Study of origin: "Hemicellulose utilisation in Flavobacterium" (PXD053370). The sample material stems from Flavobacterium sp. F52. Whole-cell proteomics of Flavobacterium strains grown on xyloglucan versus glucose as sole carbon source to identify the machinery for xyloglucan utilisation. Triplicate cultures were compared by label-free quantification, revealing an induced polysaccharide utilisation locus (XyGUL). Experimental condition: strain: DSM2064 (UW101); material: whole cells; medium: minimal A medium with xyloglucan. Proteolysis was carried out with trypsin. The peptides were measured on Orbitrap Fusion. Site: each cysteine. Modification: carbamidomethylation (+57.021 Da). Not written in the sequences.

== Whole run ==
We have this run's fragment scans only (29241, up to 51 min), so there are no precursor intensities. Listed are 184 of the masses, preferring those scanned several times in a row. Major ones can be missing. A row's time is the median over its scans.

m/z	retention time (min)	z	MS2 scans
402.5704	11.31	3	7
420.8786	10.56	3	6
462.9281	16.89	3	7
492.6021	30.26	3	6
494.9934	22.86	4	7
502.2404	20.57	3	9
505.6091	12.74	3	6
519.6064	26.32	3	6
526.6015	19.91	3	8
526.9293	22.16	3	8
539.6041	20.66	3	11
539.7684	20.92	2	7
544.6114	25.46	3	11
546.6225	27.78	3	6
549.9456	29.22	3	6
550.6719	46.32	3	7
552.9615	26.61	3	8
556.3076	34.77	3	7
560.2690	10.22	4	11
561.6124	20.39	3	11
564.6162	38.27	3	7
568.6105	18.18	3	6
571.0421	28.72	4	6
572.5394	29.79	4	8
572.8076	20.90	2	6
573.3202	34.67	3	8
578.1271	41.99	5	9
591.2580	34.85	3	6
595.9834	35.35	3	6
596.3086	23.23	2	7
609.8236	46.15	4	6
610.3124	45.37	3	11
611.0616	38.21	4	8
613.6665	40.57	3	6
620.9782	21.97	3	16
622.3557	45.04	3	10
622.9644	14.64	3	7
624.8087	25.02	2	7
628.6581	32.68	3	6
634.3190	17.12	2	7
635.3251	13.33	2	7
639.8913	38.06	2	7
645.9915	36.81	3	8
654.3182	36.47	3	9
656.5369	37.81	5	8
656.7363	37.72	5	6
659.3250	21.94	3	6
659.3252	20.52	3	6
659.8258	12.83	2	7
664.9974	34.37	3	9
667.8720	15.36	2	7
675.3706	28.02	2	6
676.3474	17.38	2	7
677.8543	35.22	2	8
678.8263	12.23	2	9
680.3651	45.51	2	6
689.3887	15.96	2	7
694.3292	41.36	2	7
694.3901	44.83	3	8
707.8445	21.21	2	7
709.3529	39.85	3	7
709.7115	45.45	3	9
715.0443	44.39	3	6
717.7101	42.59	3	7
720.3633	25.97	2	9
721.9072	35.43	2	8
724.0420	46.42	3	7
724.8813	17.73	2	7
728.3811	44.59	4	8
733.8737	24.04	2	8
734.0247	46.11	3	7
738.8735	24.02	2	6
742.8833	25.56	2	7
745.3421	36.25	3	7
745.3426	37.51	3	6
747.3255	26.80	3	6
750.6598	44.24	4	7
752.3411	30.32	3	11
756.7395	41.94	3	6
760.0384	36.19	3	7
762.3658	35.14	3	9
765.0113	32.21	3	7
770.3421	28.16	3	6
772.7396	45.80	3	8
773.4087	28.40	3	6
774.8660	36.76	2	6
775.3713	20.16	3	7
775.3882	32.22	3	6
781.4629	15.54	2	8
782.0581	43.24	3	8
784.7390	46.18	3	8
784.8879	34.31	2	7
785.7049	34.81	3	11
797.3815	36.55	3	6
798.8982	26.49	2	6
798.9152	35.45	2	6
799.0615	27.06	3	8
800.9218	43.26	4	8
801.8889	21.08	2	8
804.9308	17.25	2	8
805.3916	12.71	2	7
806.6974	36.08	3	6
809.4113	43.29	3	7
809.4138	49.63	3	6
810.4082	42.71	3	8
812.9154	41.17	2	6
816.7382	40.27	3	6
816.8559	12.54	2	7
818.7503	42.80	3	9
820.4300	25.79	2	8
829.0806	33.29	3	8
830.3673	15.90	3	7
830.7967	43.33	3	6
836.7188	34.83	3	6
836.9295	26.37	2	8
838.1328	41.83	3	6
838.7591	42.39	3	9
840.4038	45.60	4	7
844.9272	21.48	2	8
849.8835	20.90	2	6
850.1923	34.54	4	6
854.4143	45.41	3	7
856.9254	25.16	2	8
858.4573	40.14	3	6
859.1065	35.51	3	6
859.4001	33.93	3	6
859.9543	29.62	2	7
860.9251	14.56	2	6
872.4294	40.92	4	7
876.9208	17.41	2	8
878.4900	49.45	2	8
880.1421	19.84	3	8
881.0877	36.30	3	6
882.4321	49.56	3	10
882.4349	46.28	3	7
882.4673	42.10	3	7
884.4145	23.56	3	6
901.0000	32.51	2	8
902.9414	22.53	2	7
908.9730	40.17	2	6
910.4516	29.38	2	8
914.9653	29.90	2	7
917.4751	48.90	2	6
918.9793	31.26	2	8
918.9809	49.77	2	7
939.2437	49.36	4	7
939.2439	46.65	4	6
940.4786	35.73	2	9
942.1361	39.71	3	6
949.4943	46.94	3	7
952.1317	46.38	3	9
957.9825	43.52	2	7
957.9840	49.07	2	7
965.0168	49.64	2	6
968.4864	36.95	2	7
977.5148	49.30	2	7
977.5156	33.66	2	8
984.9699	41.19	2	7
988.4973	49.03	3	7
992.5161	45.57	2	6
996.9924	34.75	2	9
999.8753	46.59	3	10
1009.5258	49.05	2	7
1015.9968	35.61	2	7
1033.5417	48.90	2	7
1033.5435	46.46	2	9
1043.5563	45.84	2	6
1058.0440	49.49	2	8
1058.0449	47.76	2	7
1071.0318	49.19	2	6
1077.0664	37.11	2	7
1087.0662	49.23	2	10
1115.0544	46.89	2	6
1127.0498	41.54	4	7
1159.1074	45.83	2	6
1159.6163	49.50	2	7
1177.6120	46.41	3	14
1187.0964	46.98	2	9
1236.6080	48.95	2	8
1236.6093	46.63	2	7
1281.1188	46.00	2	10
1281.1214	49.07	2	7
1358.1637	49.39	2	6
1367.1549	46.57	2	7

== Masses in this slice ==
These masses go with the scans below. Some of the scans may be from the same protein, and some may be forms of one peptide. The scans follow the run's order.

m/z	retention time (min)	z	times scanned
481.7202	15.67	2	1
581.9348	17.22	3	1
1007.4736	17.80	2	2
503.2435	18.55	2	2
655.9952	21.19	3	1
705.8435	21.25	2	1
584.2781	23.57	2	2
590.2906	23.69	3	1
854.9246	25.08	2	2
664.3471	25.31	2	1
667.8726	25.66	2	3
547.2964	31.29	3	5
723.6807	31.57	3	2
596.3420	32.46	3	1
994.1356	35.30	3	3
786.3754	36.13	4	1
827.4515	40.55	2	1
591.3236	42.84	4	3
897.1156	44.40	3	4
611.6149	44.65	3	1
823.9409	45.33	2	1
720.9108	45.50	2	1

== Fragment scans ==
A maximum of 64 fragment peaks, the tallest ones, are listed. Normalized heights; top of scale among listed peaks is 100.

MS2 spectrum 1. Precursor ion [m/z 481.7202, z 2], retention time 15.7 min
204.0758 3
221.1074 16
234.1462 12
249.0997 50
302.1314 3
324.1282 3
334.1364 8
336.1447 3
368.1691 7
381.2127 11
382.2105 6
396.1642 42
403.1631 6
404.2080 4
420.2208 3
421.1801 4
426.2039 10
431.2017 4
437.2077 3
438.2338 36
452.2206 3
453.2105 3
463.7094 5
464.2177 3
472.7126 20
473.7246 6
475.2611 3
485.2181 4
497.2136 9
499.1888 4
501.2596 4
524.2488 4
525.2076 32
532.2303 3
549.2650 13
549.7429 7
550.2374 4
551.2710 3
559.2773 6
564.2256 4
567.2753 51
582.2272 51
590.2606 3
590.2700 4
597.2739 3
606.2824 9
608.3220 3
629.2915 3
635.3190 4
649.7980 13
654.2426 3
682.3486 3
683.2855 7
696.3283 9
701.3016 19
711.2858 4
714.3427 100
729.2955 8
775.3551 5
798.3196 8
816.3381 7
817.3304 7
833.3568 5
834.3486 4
Ranked matches: {"[Gln->pyro-Glu]-QHFYQKE": 0.85, "something unlisted": 0.15}
Source protein: Cyclic nucleotide-binding domain-containing protein (BWK62_06320, A0A246GBK0, Flavobacterium columnare)
Fragment ions:
249.0997	b2
368.1691	a3
396.1642	b3
404.2080	y3
420.2208	YQK internal
426.2039	y6++
472.7126	precursor-H2O++
549.2650	y4-H2O
567.2753	y4
696.3283	y5-H2O
714.3427	y5

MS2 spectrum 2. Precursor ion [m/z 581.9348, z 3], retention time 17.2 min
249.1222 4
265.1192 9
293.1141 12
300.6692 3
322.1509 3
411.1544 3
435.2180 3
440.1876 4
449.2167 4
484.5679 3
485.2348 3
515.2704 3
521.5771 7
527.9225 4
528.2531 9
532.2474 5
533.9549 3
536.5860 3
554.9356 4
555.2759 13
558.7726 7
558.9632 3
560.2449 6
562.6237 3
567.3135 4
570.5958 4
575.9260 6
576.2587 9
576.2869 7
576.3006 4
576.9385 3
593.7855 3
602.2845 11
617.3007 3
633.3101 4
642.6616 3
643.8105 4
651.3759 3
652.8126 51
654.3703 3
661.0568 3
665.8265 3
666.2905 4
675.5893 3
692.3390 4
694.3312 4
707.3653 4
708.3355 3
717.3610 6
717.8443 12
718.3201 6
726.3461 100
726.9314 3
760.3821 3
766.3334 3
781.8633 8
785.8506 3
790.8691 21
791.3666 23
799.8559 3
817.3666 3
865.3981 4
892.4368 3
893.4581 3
Ranked matches: {"YEFTSSHSIHASYSK": 0.99}
Fragment ions:
249.1222	FT internal
265.1192	a2
293.1141	b2
440.1876	b3
484.5679	y13+++
555.2759	y5
558.7726	y10++
575.9260	precursor-H2O+++
576.2587	precursor-NH3+++
593.7855	y11-NH3++
602.2845	y11++
643.8105	y12-H2O++
652.8126	y12++
692.3390	y6
717.8443	y13-NH3++
726.3461	y13++
781.8633	y14-H2O++
790.8691	y14++
791.3666	y14++ iso1
892.4368	y8

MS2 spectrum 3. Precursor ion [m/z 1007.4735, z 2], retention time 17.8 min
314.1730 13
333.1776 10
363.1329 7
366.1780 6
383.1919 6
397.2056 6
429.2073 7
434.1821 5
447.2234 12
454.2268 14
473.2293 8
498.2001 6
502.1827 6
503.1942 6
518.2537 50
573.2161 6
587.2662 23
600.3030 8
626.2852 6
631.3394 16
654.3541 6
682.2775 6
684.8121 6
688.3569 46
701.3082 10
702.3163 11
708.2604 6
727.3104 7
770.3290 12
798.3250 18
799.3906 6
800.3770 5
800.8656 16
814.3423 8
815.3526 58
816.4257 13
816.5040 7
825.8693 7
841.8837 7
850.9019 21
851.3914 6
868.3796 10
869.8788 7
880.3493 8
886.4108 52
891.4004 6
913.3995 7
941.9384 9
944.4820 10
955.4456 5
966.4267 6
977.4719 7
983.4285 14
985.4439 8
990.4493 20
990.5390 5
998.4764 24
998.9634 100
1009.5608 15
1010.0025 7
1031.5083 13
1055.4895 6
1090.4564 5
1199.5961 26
Ranked matches: {"LEATGDNNPASQQGLANDAK": 0.99}
Source protein: RagB/SusD domain protein (NU08_4196, A0A444VT39, Flavobacterium anhuiense)
Fragment ions:
314.1730	b3
333.1776	y3
397.2056	b4-H2O
429.2073	y4-H2O
447.2234	y4
454.2268	b5-H2O
518.2537	y5
587.2662	b6
600.3030	y12++
631.3394	y6
688.3569	y7
701.3082	b7
798.3250	b8-NH3
799.3906	y8-NH3
800.3770	y16++
815.3526	b8
816.4257	y8
841.8837	y17-H2O++
850.9019	y17++
886.4108	y18++
941.9384	y19-H2O++
944.4820	y9
955.4456	a10
966.4267	b10-NH3
983.4285	b10
998.4764	precursor-H2O++
998.9634	precursor-NH3++
1031.5083	y10
1199.5961	y12

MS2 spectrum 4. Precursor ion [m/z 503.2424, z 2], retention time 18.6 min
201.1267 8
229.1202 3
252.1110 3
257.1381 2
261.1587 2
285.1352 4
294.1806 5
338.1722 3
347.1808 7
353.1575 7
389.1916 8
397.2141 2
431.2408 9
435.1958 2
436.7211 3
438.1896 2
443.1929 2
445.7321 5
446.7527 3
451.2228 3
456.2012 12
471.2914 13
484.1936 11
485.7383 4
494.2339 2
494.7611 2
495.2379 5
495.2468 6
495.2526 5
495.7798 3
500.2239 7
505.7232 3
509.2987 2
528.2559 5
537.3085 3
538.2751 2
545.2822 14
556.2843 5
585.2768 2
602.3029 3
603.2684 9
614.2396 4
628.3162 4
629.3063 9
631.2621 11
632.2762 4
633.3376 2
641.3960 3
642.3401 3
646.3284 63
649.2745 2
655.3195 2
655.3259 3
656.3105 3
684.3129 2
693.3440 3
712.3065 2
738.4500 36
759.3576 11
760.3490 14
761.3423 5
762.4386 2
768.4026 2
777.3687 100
Ranked matches: {"DIMTNHFK": 0.99}
Fragment ions:
201.1267	a2
229.1202	b2
252.1110	NH internal
257.1381	HF-CO internal
285.1352	HF internal
294.1806	y2
353.1575	TNH internal
389.1916	y6++
431.2408	y3
436.7211	y7-H2O++
443.1929	b4-H2O
445.7321	y7++
484.1936	MTNH internal
494.2339	precursor-H2O++
500.2239	TNHF internal
528.2559	y4-NH3
545.2822	y4
628.3162	y5-H2O
629.3063	y5-NH3
646.3284	y5
684.3129	a6
712.3065	b6
759.3576	y6-H2O
760.3490	y6-NH3
777.3687	y6

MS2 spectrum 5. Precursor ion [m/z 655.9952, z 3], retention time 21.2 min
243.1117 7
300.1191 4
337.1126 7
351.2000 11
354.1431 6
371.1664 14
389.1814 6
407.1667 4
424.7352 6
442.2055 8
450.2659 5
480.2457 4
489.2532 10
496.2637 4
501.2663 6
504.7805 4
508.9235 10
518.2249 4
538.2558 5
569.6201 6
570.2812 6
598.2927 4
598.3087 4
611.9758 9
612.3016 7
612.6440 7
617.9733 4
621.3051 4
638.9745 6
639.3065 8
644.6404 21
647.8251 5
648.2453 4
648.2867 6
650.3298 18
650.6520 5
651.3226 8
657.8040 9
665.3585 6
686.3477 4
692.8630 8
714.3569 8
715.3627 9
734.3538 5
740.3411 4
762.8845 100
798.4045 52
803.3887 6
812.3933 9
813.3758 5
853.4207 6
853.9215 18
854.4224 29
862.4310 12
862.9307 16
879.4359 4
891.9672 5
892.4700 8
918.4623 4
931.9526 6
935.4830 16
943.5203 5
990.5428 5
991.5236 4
Ranked matches: {"NQQAPGAYESKQDVVFGK": 0.90}
Fragment ions:
243.1117	b2
351.2000	y3
354.1431	b3-NH3
371.1664	b3
389.1814	PGAY internal
442.2055	b4
450.2659	y4
518.2249	PGAYE internal
617.9733	y17+++
650.3298	y11++
714.3569	y13++
762.8845	y14++
798.4045	y15++
853.4207	y16-H2O++
853.9215	y16-NH3++
854.4224	y16-NH3++ iso1
862.4310	y16++
862.9307	y16++ iso1

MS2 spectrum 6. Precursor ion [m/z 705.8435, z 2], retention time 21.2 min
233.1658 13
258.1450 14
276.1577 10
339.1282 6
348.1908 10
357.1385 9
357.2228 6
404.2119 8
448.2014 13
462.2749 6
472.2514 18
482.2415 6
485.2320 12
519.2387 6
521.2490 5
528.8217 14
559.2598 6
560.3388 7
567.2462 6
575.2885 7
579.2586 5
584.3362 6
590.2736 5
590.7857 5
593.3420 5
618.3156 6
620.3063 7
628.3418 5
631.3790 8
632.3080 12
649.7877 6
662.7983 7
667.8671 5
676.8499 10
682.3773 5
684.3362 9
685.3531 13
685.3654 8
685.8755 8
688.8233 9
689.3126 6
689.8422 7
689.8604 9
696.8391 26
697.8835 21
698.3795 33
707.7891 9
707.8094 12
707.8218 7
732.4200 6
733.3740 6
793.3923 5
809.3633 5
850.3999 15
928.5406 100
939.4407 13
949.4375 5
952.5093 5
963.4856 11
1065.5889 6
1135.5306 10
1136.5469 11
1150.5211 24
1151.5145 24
Ranked matches: {"SRIDSFSGIGDEK": 0.99}
Source protein: 3-deoxy-8-phosphooctulonate synthase (kdsA, A0AAC9GKH1, Flavobacterium anhuiense)
Fragment ions:
258.1450	y2-H2O
276.1577	y2
357.2228	b3
448.2014	y4
472.2514	b4
482.2415	b9++
559.2598	b11-H2O++
618.3156	y6
689.3126	b6-NH3
696.8391	precursor-H2O++
793.3923	b7
850.3999	b8
939.4407	y9
963.4856	b9
1135.5306	b11
1150.5211	y11-NH3
1151.5145	y11-NH3 iso1
Likely also present: FISDNTTLDQEK (2+), giving b3 348.1908, y3 404.2119, y4 519.2387, y6 733.3740

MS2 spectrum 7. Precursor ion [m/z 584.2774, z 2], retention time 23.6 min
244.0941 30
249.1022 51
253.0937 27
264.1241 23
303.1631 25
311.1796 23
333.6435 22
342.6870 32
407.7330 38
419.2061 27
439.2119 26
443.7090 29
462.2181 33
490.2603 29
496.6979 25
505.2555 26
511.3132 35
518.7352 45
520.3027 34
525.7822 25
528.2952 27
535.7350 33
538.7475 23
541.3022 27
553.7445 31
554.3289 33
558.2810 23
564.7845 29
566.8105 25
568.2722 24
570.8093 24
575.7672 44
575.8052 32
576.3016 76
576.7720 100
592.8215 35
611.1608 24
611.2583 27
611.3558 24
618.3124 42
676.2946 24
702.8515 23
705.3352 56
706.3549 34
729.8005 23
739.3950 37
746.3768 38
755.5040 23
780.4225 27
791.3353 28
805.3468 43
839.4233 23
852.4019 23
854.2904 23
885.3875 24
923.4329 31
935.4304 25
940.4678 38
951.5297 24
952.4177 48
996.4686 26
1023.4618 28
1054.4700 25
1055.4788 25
Ranked matches: {"IDSFSGIGDEK": 0.90}
Source protein: 3-deoxy-8-phosphooctulonate synthase (kdsA, A0AAC9GKH1, Flavobacterium anhuiense)
Fragment ions:
518.7352	y10-H2O++
575.7672	precursor-NH3++
618.3124	y6
705.3352	y7
852.4019	y8
1054.4700	y10
1055.4788	y10 iso1

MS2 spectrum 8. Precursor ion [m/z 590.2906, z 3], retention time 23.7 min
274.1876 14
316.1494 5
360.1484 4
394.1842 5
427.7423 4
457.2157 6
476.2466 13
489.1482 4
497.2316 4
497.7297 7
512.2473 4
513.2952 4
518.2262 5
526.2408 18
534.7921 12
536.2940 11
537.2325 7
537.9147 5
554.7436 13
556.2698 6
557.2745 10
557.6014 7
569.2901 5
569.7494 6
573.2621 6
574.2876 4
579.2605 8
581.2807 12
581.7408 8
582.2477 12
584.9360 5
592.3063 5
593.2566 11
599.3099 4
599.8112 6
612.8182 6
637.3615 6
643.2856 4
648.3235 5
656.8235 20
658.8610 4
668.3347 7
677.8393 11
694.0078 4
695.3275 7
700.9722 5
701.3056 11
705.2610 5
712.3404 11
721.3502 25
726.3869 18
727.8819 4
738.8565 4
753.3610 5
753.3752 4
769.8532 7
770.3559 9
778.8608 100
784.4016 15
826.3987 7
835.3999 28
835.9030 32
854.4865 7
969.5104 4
Ranked matches: {"VLDEDEVDKHLSDVR": 0.99}
Source protein: Glycoside hydrolase (NU08_3025, A0A444VVS3, Flavobacterium anhuiense)
Fragment ions:
274.1876	y2
316.1494	LSD internal
427.7423	y7++
476.2466	y4
489.1482	DEDE internal
534.7921	y9++
557.2745	y14+++
599.3099	y10++
648.3235	y11-NH3++
656.8235	y11++
701.3056	b6
712.3404	y12-H2O++
721.3502	y12++
726.3869	y6
769.8532	y13-H2O++
770.3559	y13-NH3++
778.8608	y13++
826.3987	y14-H2O++
835.3999	y14++
835.9030	y14++ iso1
854.4865	y7
969.5104	y8

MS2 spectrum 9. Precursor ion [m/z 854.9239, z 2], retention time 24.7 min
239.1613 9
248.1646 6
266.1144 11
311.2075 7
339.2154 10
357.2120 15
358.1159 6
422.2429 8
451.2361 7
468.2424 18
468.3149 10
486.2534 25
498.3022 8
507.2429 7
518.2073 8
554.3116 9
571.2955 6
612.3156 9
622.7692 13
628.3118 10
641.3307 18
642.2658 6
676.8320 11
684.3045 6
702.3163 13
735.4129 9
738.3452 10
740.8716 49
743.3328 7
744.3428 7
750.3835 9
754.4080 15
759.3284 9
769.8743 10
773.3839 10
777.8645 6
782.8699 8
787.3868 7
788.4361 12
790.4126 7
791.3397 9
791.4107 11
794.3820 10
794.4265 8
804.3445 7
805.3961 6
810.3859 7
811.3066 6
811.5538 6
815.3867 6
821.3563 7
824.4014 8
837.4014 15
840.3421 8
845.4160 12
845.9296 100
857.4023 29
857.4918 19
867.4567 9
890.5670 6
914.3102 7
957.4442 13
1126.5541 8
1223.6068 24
Ranked matches: {"EVKEPGINVSYMNTK": 0.90}
Fragment ions:
248.1646	y2
357.2120	b3
468.2424	b4-H2O
486.2534	b4
612.3156	y11++
676.8320	y12++
735.4129	b7-H2O
740.8716	y13++
743.3328	y6
790.4126	y14++
824.4014	y7-H2O
845.9296	precursor-H2O++
867.4567	b8
1126.5541	y10
1223.6068	y11

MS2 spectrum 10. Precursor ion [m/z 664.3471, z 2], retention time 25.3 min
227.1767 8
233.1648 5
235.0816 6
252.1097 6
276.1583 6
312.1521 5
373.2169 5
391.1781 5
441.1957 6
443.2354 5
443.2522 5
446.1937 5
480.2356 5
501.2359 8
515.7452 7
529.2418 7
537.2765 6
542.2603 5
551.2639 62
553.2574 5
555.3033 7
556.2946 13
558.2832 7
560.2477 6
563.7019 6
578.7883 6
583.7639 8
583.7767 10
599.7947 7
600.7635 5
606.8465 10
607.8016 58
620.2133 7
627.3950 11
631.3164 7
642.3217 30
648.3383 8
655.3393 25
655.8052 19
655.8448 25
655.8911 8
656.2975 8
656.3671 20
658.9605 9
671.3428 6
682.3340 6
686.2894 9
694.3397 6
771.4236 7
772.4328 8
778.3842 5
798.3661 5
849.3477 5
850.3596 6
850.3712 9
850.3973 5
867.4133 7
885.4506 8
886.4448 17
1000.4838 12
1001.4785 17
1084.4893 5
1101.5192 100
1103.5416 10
Ranked matches: {"IITDDKSFFNK": 0.99}
Fragment ions:
227.1767	b2
443.2354	y7++
443.2522	b4
446.1937	DDKS internal
542.2603	y9-H2O++
551.2639	y9++
555.3033	y4
558.2832	b5
607.8016	y10++
642.3217	y5
655.3393	precursor-H2O++
655.8448	precursor-NH3++
885.4506	y7
1000.4838	y8
1084.4893	y9-NH3
1101.5192	y9

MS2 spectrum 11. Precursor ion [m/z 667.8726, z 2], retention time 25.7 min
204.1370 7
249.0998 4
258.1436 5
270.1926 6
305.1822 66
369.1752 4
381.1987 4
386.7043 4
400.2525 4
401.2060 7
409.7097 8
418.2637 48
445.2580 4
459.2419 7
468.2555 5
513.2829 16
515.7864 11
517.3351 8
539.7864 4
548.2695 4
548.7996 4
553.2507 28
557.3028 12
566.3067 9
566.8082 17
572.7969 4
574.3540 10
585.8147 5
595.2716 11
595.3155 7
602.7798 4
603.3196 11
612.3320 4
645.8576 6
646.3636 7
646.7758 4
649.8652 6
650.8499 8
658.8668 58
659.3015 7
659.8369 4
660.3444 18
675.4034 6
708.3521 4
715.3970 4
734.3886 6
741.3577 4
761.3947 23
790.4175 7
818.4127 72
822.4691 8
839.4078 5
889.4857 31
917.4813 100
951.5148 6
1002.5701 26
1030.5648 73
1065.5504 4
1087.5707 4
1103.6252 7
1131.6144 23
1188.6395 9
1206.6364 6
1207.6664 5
Ranked matches: {"IRNEFTGVLTGK": 0.85, "LRNEFTGVLTGK": 0.15}
Source protein: Glutamate dehydrogenase (NU08_1692, A0A444W0T0, Flavobacterium anhuiense)
Fragment ions (first sequence):
204.1370	y2
258.1436	TGV internal
270.1926	b2
305.1822	y3
381.1987	b6++
400.2525	y4-H2O
409.7097	b7++
418.2637	y4
459.2419	b8++
513.2829	b4
515.7864	b9++
517.3351	y5
557.3028	b10-H2O++
566.3067	b10++
574.3540	y6
585.8147	b11-H2O++
658.8668	precursor-H2O++
660.3444	b5
675.4034	y7
761.3947	b6
790.4175	a7
818.4127	b7
822.4691	y8
889.4857	a8
917.4813	b8
951.5148	y9
1002.5701	a9
1030.5648	b9
1065.5504	y10
1131.6144	b10
1188.6395	b11

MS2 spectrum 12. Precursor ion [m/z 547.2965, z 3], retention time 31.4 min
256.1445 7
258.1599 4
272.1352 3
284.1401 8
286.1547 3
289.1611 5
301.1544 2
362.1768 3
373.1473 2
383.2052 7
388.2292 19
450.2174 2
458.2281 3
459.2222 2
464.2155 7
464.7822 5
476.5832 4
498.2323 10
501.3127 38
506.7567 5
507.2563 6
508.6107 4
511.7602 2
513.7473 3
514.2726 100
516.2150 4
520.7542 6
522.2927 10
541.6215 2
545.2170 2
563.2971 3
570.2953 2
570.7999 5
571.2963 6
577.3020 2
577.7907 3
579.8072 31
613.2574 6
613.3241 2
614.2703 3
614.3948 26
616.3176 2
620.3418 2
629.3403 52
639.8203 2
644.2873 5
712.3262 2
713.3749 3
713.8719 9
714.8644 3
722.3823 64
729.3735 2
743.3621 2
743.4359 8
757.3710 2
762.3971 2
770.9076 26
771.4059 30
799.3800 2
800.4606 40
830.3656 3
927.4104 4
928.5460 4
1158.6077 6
Ranked matches: {"VPWVDDKGEIIVNR": 0.99}
Source protein: Glutamate dehydrogenase (NU08_1692, A0A444W0T0, Flavobacterium anhuiense)
Fragment ions:
256.1445	PW-CO internal
258.1599	WV-CO internal
272.1352	y2-NH3
284.1401	PW internal
286.1547	WV internal
289.1611	y2
383.2052	b3
388.2292	y3
464.7822	y8++
498.2323	PWVD internal
501.3127	y4
513.7473	b9++
514.2726	y13+++
522.2927	y9++
541.6215	precursor-NH3+++
570.2953	b10++
570.7999	y10-H2O++
571.2963	y10-NH3++
579.8072	y10++
613.2574	PWVDD internal
614.3948	y5
620.3418	y11-H2O++
629.3403	y11++
712.3262	b6
713.3749	y12-H2O++
713.8719	y12-NH3++
722.3823	y12++
743.4359	y6
762.3971	y13-NH3++
770.9076	y13++
771.4059	y13++ iso1
800.4606	y7
928.5460	y8
1158.6077	y10

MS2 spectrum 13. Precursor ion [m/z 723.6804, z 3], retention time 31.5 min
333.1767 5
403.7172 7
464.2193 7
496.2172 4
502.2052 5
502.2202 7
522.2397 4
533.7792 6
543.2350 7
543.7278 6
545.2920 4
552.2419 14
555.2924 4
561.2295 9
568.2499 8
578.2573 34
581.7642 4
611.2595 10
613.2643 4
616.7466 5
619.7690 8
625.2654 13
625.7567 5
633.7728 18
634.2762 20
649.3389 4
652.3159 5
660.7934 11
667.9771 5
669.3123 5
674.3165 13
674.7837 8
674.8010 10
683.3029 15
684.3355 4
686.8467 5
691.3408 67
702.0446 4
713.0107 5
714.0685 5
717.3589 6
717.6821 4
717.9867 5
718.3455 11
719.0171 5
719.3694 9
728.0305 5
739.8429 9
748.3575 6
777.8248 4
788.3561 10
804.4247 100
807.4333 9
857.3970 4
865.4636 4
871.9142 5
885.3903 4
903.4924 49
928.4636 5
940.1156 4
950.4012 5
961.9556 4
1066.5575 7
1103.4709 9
Ranked matches: {"MKDADINNSNYVILNMGEK": 0.99}
Fragment ions:
333.1767	y3
464.2193	y4
533.7792	y9++
543.2350	b10-H2O++
543.7278	b10-NH3++
552.2419	b10++
561.2295	b5
578.2573	y5
625.2654	b11-NH3++
633.7728	b11++
634.2762	b11++ iso1
674.3165	b6
674.8010	b12-NH3++
683.3029	b12++
691.3408	y6
717.6821	precursor-H2O+++
739.8429	b13++
748.3575	y13++
788.3561	b7
804.4247	y7
903.4924	y8
1066.5575	y9
1103.4709	b10

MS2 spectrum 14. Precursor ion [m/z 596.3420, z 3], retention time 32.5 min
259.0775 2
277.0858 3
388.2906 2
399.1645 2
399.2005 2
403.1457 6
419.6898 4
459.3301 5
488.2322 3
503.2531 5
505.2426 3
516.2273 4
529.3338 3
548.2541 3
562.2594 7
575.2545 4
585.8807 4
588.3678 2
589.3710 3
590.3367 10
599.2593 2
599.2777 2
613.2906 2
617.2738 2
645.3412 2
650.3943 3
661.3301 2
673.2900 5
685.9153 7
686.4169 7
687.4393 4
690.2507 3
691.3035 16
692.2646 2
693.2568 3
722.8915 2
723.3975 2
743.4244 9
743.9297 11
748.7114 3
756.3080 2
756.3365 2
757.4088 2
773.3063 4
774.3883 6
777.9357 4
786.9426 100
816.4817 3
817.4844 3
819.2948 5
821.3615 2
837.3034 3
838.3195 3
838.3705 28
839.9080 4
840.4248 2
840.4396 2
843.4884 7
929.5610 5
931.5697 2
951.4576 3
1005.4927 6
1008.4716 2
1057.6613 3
Ranked matches: {"TLSDAEIKLEVEALKK": 0.99}
Source protein: 2-iminoacetate synthase (thiH, A0AAC9GH67, Flavobacterium anhuiense)
Fragment ions:
388.2906	y3
403.1457	SDAE internal
459.3301	y4
488.2322	b5
529.3338	y9++
585.8807	y10++
588.3678	y5
590.3367	precursor-H2O+++
599.2593	b6-H2O
617.2738	b6
650.3943	y11++
685.9153	y12++
686.4169	y12++ iso1
687.4393	y6
743.4244	y13++
743.9297	y13++ iso1
777.9357	y14-H2O++
786.9426	y14++
816.4817	y7
817.4844	y7 iso1
840.4396	b8-H2O
843.4884	y15++
929.5610	y8
1057.6613	y9
Likely also present: M[Oxidation]ETWESGIFEYHDK (3+), giving b2 277.0858, y3 399.2005, y4 562.2594, y5 691.3035, b5 693.2568, b7 837.3034, y6 838.3705, y7 951.4576, y8 1008.4716

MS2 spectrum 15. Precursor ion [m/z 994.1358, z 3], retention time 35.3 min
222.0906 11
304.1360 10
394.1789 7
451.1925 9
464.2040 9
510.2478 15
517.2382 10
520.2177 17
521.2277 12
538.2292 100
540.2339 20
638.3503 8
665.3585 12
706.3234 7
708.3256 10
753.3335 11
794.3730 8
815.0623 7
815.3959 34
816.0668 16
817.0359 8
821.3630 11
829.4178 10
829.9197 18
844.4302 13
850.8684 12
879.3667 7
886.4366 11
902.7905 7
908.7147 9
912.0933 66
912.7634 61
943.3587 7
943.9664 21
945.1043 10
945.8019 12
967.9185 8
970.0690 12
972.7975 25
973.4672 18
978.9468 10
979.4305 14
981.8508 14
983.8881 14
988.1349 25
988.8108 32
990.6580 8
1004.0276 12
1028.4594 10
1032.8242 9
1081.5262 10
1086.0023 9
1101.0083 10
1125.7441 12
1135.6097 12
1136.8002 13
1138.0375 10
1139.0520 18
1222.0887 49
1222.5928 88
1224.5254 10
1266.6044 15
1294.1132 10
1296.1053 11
Ranked matches: {"FVM[Oxidation]GSPANFEGGNPETGHPINTLGMVYK": 0.90}
Fragment ions:
394.1789	b3
451.1925	b4
520.2177	b5-H2O
538.2292	b5
665.3585	y12++
706.3234	b7
912.0933	y26+++
945.1043	y27+++
972.7975	precursor-CH4SO+++
988.1349	precursor-H2O+++
1028.4594	b20++
1135.6097	y10
1138.0375	y21++
1222.0887	y23++
1222.5928	y23++ iso1
1294.1132	y25++

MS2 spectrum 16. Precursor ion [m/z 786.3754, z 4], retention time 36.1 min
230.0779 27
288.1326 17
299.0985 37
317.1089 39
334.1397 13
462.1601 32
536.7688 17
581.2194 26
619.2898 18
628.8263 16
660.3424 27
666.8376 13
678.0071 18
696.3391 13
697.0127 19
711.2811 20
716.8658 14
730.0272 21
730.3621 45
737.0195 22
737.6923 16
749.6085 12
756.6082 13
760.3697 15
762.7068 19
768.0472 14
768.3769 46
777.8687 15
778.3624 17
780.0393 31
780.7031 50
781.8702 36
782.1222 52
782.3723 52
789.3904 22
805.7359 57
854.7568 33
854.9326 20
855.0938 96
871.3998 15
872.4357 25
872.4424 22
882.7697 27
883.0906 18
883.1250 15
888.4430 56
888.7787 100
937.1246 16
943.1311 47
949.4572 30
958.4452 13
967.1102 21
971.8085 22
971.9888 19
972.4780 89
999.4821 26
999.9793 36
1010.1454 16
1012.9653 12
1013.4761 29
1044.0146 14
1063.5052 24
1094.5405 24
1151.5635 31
Ranked matches: {"NDSYTFLNTGSPHHVQIVDDLEHYNVK": 0.99}
Fragment ions:
230.0779	b2
299.0985	b3-H2O
317.1089	b3
462.1601	b4-H2O
581.2194	b5
660.3424	y5
696.3391	y18+++
730.0272	y19+++
730.3621	y19+++ iso1
768.0472	y20+++
781.8702	precursor-H2O++++
782.1222	precursor-NH3++++
782.3723	precursor-NH3++++ iso1
789.3904	y6
805.7359	y21+++
854.7568	y22+++
854.9326	y14++
855.0938	y22+++ iso1
888.4430	y23+++
888.7787	y23+++ iso1
971.8085	y25+++
971.9888	y16++
1010.1454	y26+++
1044.0146	y18++
1063.5052	b19++
1094.5405	y19++
1151.5635	y20++

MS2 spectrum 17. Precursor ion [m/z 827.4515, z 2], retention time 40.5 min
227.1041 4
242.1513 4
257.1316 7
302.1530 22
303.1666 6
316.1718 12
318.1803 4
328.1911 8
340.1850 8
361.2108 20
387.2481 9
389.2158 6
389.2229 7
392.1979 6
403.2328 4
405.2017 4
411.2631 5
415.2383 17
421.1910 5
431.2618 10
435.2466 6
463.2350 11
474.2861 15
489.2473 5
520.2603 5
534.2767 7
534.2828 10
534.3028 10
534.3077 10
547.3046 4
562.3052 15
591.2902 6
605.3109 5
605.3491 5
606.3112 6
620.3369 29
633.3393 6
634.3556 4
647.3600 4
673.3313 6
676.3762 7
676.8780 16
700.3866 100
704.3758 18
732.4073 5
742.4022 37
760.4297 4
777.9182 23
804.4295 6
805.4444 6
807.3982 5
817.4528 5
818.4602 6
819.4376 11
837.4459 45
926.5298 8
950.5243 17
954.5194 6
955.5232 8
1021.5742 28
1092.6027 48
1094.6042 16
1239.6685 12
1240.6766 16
Ranked matches: {"VAMLFAALHPEIVDK": 0.99}
Fragment ions:
227.1041	PE internal
302.1530	b3
340.1850	PEI internal
361.2108	y3
392.1979	MLF internal
403.2328	LFAA internal
415.2383	b4
463.2350	AMLF internal
474.2861	y4
534.3077	a5
562.3052	b5
605.3491	a6
620.3369	y11++
633.3393	b6
647.3600	b12++
676.8780	y12++
700.3866	y6
704.3758	b7
742.4022	y13++
777.9182	y14++
817.4528	b8
818.4602	precursor-H2O++
819.4376	y7-H2O
837.4459	y7
926.5298	a9
950.5243	y8
954.5194	b9
1021.5742	y9
1092.6027	y10
1239.6685	y11
1240.6766	y11 iso1

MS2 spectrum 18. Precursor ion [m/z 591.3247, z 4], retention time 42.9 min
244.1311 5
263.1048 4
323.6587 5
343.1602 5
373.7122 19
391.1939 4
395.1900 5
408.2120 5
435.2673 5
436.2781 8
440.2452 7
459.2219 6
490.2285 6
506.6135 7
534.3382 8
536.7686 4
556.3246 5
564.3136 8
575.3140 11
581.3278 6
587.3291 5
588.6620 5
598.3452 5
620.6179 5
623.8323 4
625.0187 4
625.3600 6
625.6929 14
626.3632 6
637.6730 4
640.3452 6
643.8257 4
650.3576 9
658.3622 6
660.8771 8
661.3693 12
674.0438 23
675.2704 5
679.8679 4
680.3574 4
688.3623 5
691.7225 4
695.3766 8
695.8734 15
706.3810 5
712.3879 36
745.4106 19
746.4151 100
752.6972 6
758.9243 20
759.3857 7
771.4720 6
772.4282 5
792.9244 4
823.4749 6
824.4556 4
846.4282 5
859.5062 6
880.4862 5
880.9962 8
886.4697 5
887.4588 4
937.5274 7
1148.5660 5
Ranked matches: {"GAVDFLDKPVAFDKIPDVFLR": 0.99}
Fragment ions:
343.1602	b4
373.7122	y6++
391.1939	FDK internal
435.2673	y3
459.2219	PDVF internal
490.2285	b5
534.3382	y4
587.3291	y15+++
625.0187	y16+++
660.8771	y11++
674.0438	y17+++
712.3879	y18+++
745.4106	y19+++
746.4151	y6
758.9243	y13++
846.4282	b8
859.5062	y7
880.4862	y15++

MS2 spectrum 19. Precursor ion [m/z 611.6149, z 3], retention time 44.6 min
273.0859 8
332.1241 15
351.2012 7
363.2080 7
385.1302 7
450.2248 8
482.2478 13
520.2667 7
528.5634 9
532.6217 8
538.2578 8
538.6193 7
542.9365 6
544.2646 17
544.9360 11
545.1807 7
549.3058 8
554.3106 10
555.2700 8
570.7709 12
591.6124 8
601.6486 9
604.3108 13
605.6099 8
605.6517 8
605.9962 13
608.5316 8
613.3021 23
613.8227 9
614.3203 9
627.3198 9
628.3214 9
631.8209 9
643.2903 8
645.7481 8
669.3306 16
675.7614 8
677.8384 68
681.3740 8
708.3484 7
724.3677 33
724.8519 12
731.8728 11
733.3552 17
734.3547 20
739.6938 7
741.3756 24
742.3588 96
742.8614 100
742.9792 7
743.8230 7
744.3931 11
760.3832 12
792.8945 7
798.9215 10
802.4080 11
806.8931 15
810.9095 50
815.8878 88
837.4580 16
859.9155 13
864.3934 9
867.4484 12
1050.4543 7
Ranked matches: {"DSFEEMEKLIEMGFK": 0.99}
Fragment ions:
332.1241	b3-H2O
351.2012	y3
544.2646	y13+++
604.3108	y10-H2O++
605.6099	precursor-H2O+++
669.3306	y11-NH3++
677.8384	y11++
724.3677	y6
733.3552	y12-H2O++
742.3588	y12++
742.8614	y12++ iso1
806.8931	y13-H2O++
815.8878	y13++
837.4580	y7

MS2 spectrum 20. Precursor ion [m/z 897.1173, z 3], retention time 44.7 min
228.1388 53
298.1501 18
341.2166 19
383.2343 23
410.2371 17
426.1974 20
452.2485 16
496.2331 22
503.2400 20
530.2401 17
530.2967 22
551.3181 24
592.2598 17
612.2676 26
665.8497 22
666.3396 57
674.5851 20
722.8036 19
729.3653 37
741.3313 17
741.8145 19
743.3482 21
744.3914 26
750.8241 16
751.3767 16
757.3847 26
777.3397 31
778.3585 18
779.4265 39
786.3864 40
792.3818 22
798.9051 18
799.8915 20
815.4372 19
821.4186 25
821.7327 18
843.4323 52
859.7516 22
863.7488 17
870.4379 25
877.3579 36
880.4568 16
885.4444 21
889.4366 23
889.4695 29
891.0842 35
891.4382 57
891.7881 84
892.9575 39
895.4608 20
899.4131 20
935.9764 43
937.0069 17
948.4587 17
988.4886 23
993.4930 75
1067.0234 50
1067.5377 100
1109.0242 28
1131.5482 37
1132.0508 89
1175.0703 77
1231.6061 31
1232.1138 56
Ranked matches: {"INLSEFDSVINPFEAYAIDKFEK": 0.99}
Fragment ions:
341.2166	b3
410.2371	b4-H2O
551.3181	y4
666.3396	y5
729.3653	y12++
779.4265	y6
786.3864	y13++
891.4382	precursor-NH3+++
935.9764	y16++
993.4930	y17++
1067.0234	y18++
1067.5377	y9-NH3
1131.5482	y19++
1132.0508	y19++ iso1
1175.0703	y20++
1231.6061	y21++
1232.1138	y21++ iso1

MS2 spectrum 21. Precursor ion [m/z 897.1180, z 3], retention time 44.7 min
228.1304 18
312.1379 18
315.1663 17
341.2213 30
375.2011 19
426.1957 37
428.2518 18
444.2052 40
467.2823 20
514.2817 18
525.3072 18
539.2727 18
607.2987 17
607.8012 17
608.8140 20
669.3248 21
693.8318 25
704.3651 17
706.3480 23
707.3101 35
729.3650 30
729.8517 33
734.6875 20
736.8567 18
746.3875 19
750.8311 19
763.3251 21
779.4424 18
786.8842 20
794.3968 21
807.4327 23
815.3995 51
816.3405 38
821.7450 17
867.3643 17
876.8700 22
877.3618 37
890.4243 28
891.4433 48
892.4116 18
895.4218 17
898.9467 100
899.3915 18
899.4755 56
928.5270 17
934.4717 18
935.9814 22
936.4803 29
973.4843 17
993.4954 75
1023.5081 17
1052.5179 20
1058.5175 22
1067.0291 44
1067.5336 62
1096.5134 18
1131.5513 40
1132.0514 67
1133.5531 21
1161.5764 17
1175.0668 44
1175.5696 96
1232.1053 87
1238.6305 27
Same precursor as scan 20 and at about the same time. Recurring here: scan 20's b3, y6, y12++, y16++, y17++, y18++, y19++ and y20++.
Ranked matches: {"INLSEFDSVINPFEAYAIDKFEK": 0.90}
Fragment ions:
228.1304	b2
315.1663	NLS internal
341.2213	b3
428.2518	b4
444.2052	NLSE internal
539.2727	b5-H2O
607.2987	y10++
607.8012	y10++ iso1
704.3651	b6
729.3650	y12++
779.4424	y6
891.4433	precursor-NH3+++
935.9814	y16++
936.4803	y16++ iso1
993.4954	y17++
1058.5175	y18-NH3++
1067.0291	y18++
1067.5336	y9-NH3
1131.5513	y19++
1132.0514	y19++ iso1
1175.0668	y20++
1175.5696	y20++ iso1

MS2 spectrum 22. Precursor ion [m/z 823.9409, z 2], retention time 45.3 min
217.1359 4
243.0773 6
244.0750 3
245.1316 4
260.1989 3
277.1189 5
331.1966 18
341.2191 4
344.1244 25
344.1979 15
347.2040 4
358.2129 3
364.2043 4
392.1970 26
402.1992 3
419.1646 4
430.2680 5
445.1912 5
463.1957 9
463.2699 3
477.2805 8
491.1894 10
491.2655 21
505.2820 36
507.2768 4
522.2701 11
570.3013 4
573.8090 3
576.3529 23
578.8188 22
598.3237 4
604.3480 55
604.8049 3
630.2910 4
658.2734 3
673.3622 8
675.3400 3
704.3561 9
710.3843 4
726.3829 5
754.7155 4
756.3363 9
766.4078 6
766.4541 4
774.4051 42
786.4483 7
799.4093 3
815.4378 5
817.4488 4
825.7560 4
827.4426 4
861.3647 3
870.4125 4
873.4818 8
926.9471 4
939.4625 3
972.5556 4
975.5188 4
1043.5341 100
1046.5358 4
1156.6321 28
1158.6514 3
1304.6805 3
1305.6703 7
Ranked matches: {"VPFFLPEIIEDTAR": 0.99}
Fragment ions:
344.1979	b3
347.2040	y3
358.2129	FLP internal
392.1970	PFF internal
463.2699	a4
491.2655	b4
505.2820	PFFL internal
522.2701	y9++
570.3013	y10-NH3++
576.3529	a5
578.8188	y10++
604.3480	b5
704.3561	y6
774.4051	y13++
815.4378	precursor-NH3++
817.4488	y7
1043.5341	y9
1156.6321	y10

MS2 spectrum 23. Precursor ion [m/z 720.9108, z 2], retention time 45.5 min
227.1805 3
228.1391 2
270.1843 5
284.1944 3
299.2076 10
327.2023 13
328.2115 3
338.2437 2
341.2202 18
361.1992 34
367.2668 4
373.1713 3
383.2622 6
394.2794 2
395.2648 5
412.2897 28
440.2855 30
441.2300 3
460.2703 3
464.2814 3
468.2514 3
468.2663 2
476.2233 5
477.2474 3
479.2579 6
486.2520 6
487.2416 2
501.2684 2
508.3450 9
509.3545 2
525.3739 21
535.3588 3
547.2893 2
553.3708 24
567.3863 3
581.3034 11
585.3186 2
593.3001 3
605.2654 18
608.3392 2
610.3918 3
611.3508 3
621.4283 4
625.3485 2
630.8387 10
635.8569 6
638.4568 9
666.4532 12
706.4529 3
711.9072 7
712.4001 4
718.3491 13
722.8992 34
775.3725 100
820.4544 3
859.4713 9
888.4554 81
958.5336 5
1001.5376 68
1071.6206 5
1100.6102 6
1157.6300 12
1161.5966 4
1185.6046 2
Ranked matches: {"IGLGVLLGLEDWR": 0.99}
Source protein: 2-iminoacetate synthase (thiH, A0AAC9GH67, Flavobacterium anhuiense)
Fragment ions:
284.1944	b3
327.2023	GLGV internal
341.2202	b4
361.1992	y2
383.2622	LGVL internal
412.2897	a5
440.2855	b5
476.2233	y3
501.2684	y8++
525.3739	a6
535.3588	b6-H2O
553.3708	b6
605.2654	y4
635.8569	y11++
638.4568	a7
666.4532	b7
711.9072	precursor-H2O++
712.4001	precursor-NH3++
718.3491	y5
775.3725	y6
888.4554	y7
1001.5376	y8
1100.6102	y9
1157.6300	y10

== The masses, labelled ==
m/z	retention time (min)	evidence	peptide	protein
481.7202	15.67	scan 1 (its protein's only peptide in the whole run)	[Gln->pyro-Glu]-QHFYQKE	Cyclic nucleotide-binding domain-containing protein (A0A246GBK0) (rests on one peptide)
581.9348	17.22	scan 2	YEFTSSHSIHASYSK	-
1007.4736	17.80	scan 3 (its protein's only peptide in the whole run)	LEATGDNNPASQQGLANDAK	RagB/SusD domain protein (A0A444VT39) (rests on one peptide)
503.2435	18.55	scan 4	DIMTNHFK	-
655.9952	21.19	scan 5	NQQAPGAYESKQDVVFGK	-
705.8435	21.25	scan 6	SRIDSFSGIGDEK	kdsA
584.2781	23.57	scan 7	IDSFSGIGDEK	kdsA
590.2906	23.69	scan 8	VLDEDEVDKHLSDVR	Glycoside hydrolase (A0A444VVS3)
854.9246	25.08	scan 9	EVKEPGINVSYMNTK	-
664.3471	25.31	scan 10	IITDDKSFFNK	-
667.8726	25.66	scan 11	IRNEFTGVLTGK	Glutamate dehydrogenase (A0A444W0T0)
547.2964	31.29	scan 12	VPWVDDKGEIIVNR	Glutamate dehydrogenase (A0A444W0T0)
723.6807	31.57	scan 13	MKDADINNSNYVILNMGEK	-
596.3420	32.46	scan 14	TLSDAEIKLEVEALKK	thiH
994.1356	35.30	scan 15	FVM[Oxidation]GSPANFEGGNPETGHPINTLGMVYK	-
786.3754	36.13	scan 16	NDSYTFLNTGSPHHVQIVDDLEHYNVK	-
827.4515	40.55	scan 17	VAMLFAALHPEIVDK	-
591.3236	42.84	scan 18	GAVDFLDKPVAFDKIPDVFLR	-
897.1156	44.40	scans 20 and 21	INLSEFDSVINPFEAYAIDKFEK	-
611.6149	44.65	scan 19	DSFEEMEKLIEMGFK	-
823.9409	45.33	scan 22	VPFFLPEIIEDTAR	-
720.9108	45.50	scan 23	IGLGVLLGLEDWR	thiH

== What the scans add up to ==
- Scans 6 and 7: 2 peptides of 3-deoxy-8-phosphooctulonate synthase (kdsA, A0AAC9GKH1, Flavobacterium anhuiense). These scans cover residues 68-80 of its 278 residues.
- Scans 11 and 12: 2 peptides of Glutamate dehydrogenase (NU08_1692, A0A444W0T0, Flavobacterium anhuiense). These scans cover residues 63-76 and 184-195 of its 447 residues.
- Scans 14 and 23: 2 peptides of 2-iminoacetate synthase (thiH, A0AAC9GH67, Flavobacterium anhuiense). These scans cover residues 104-119 and 220-232 of its 370 residues.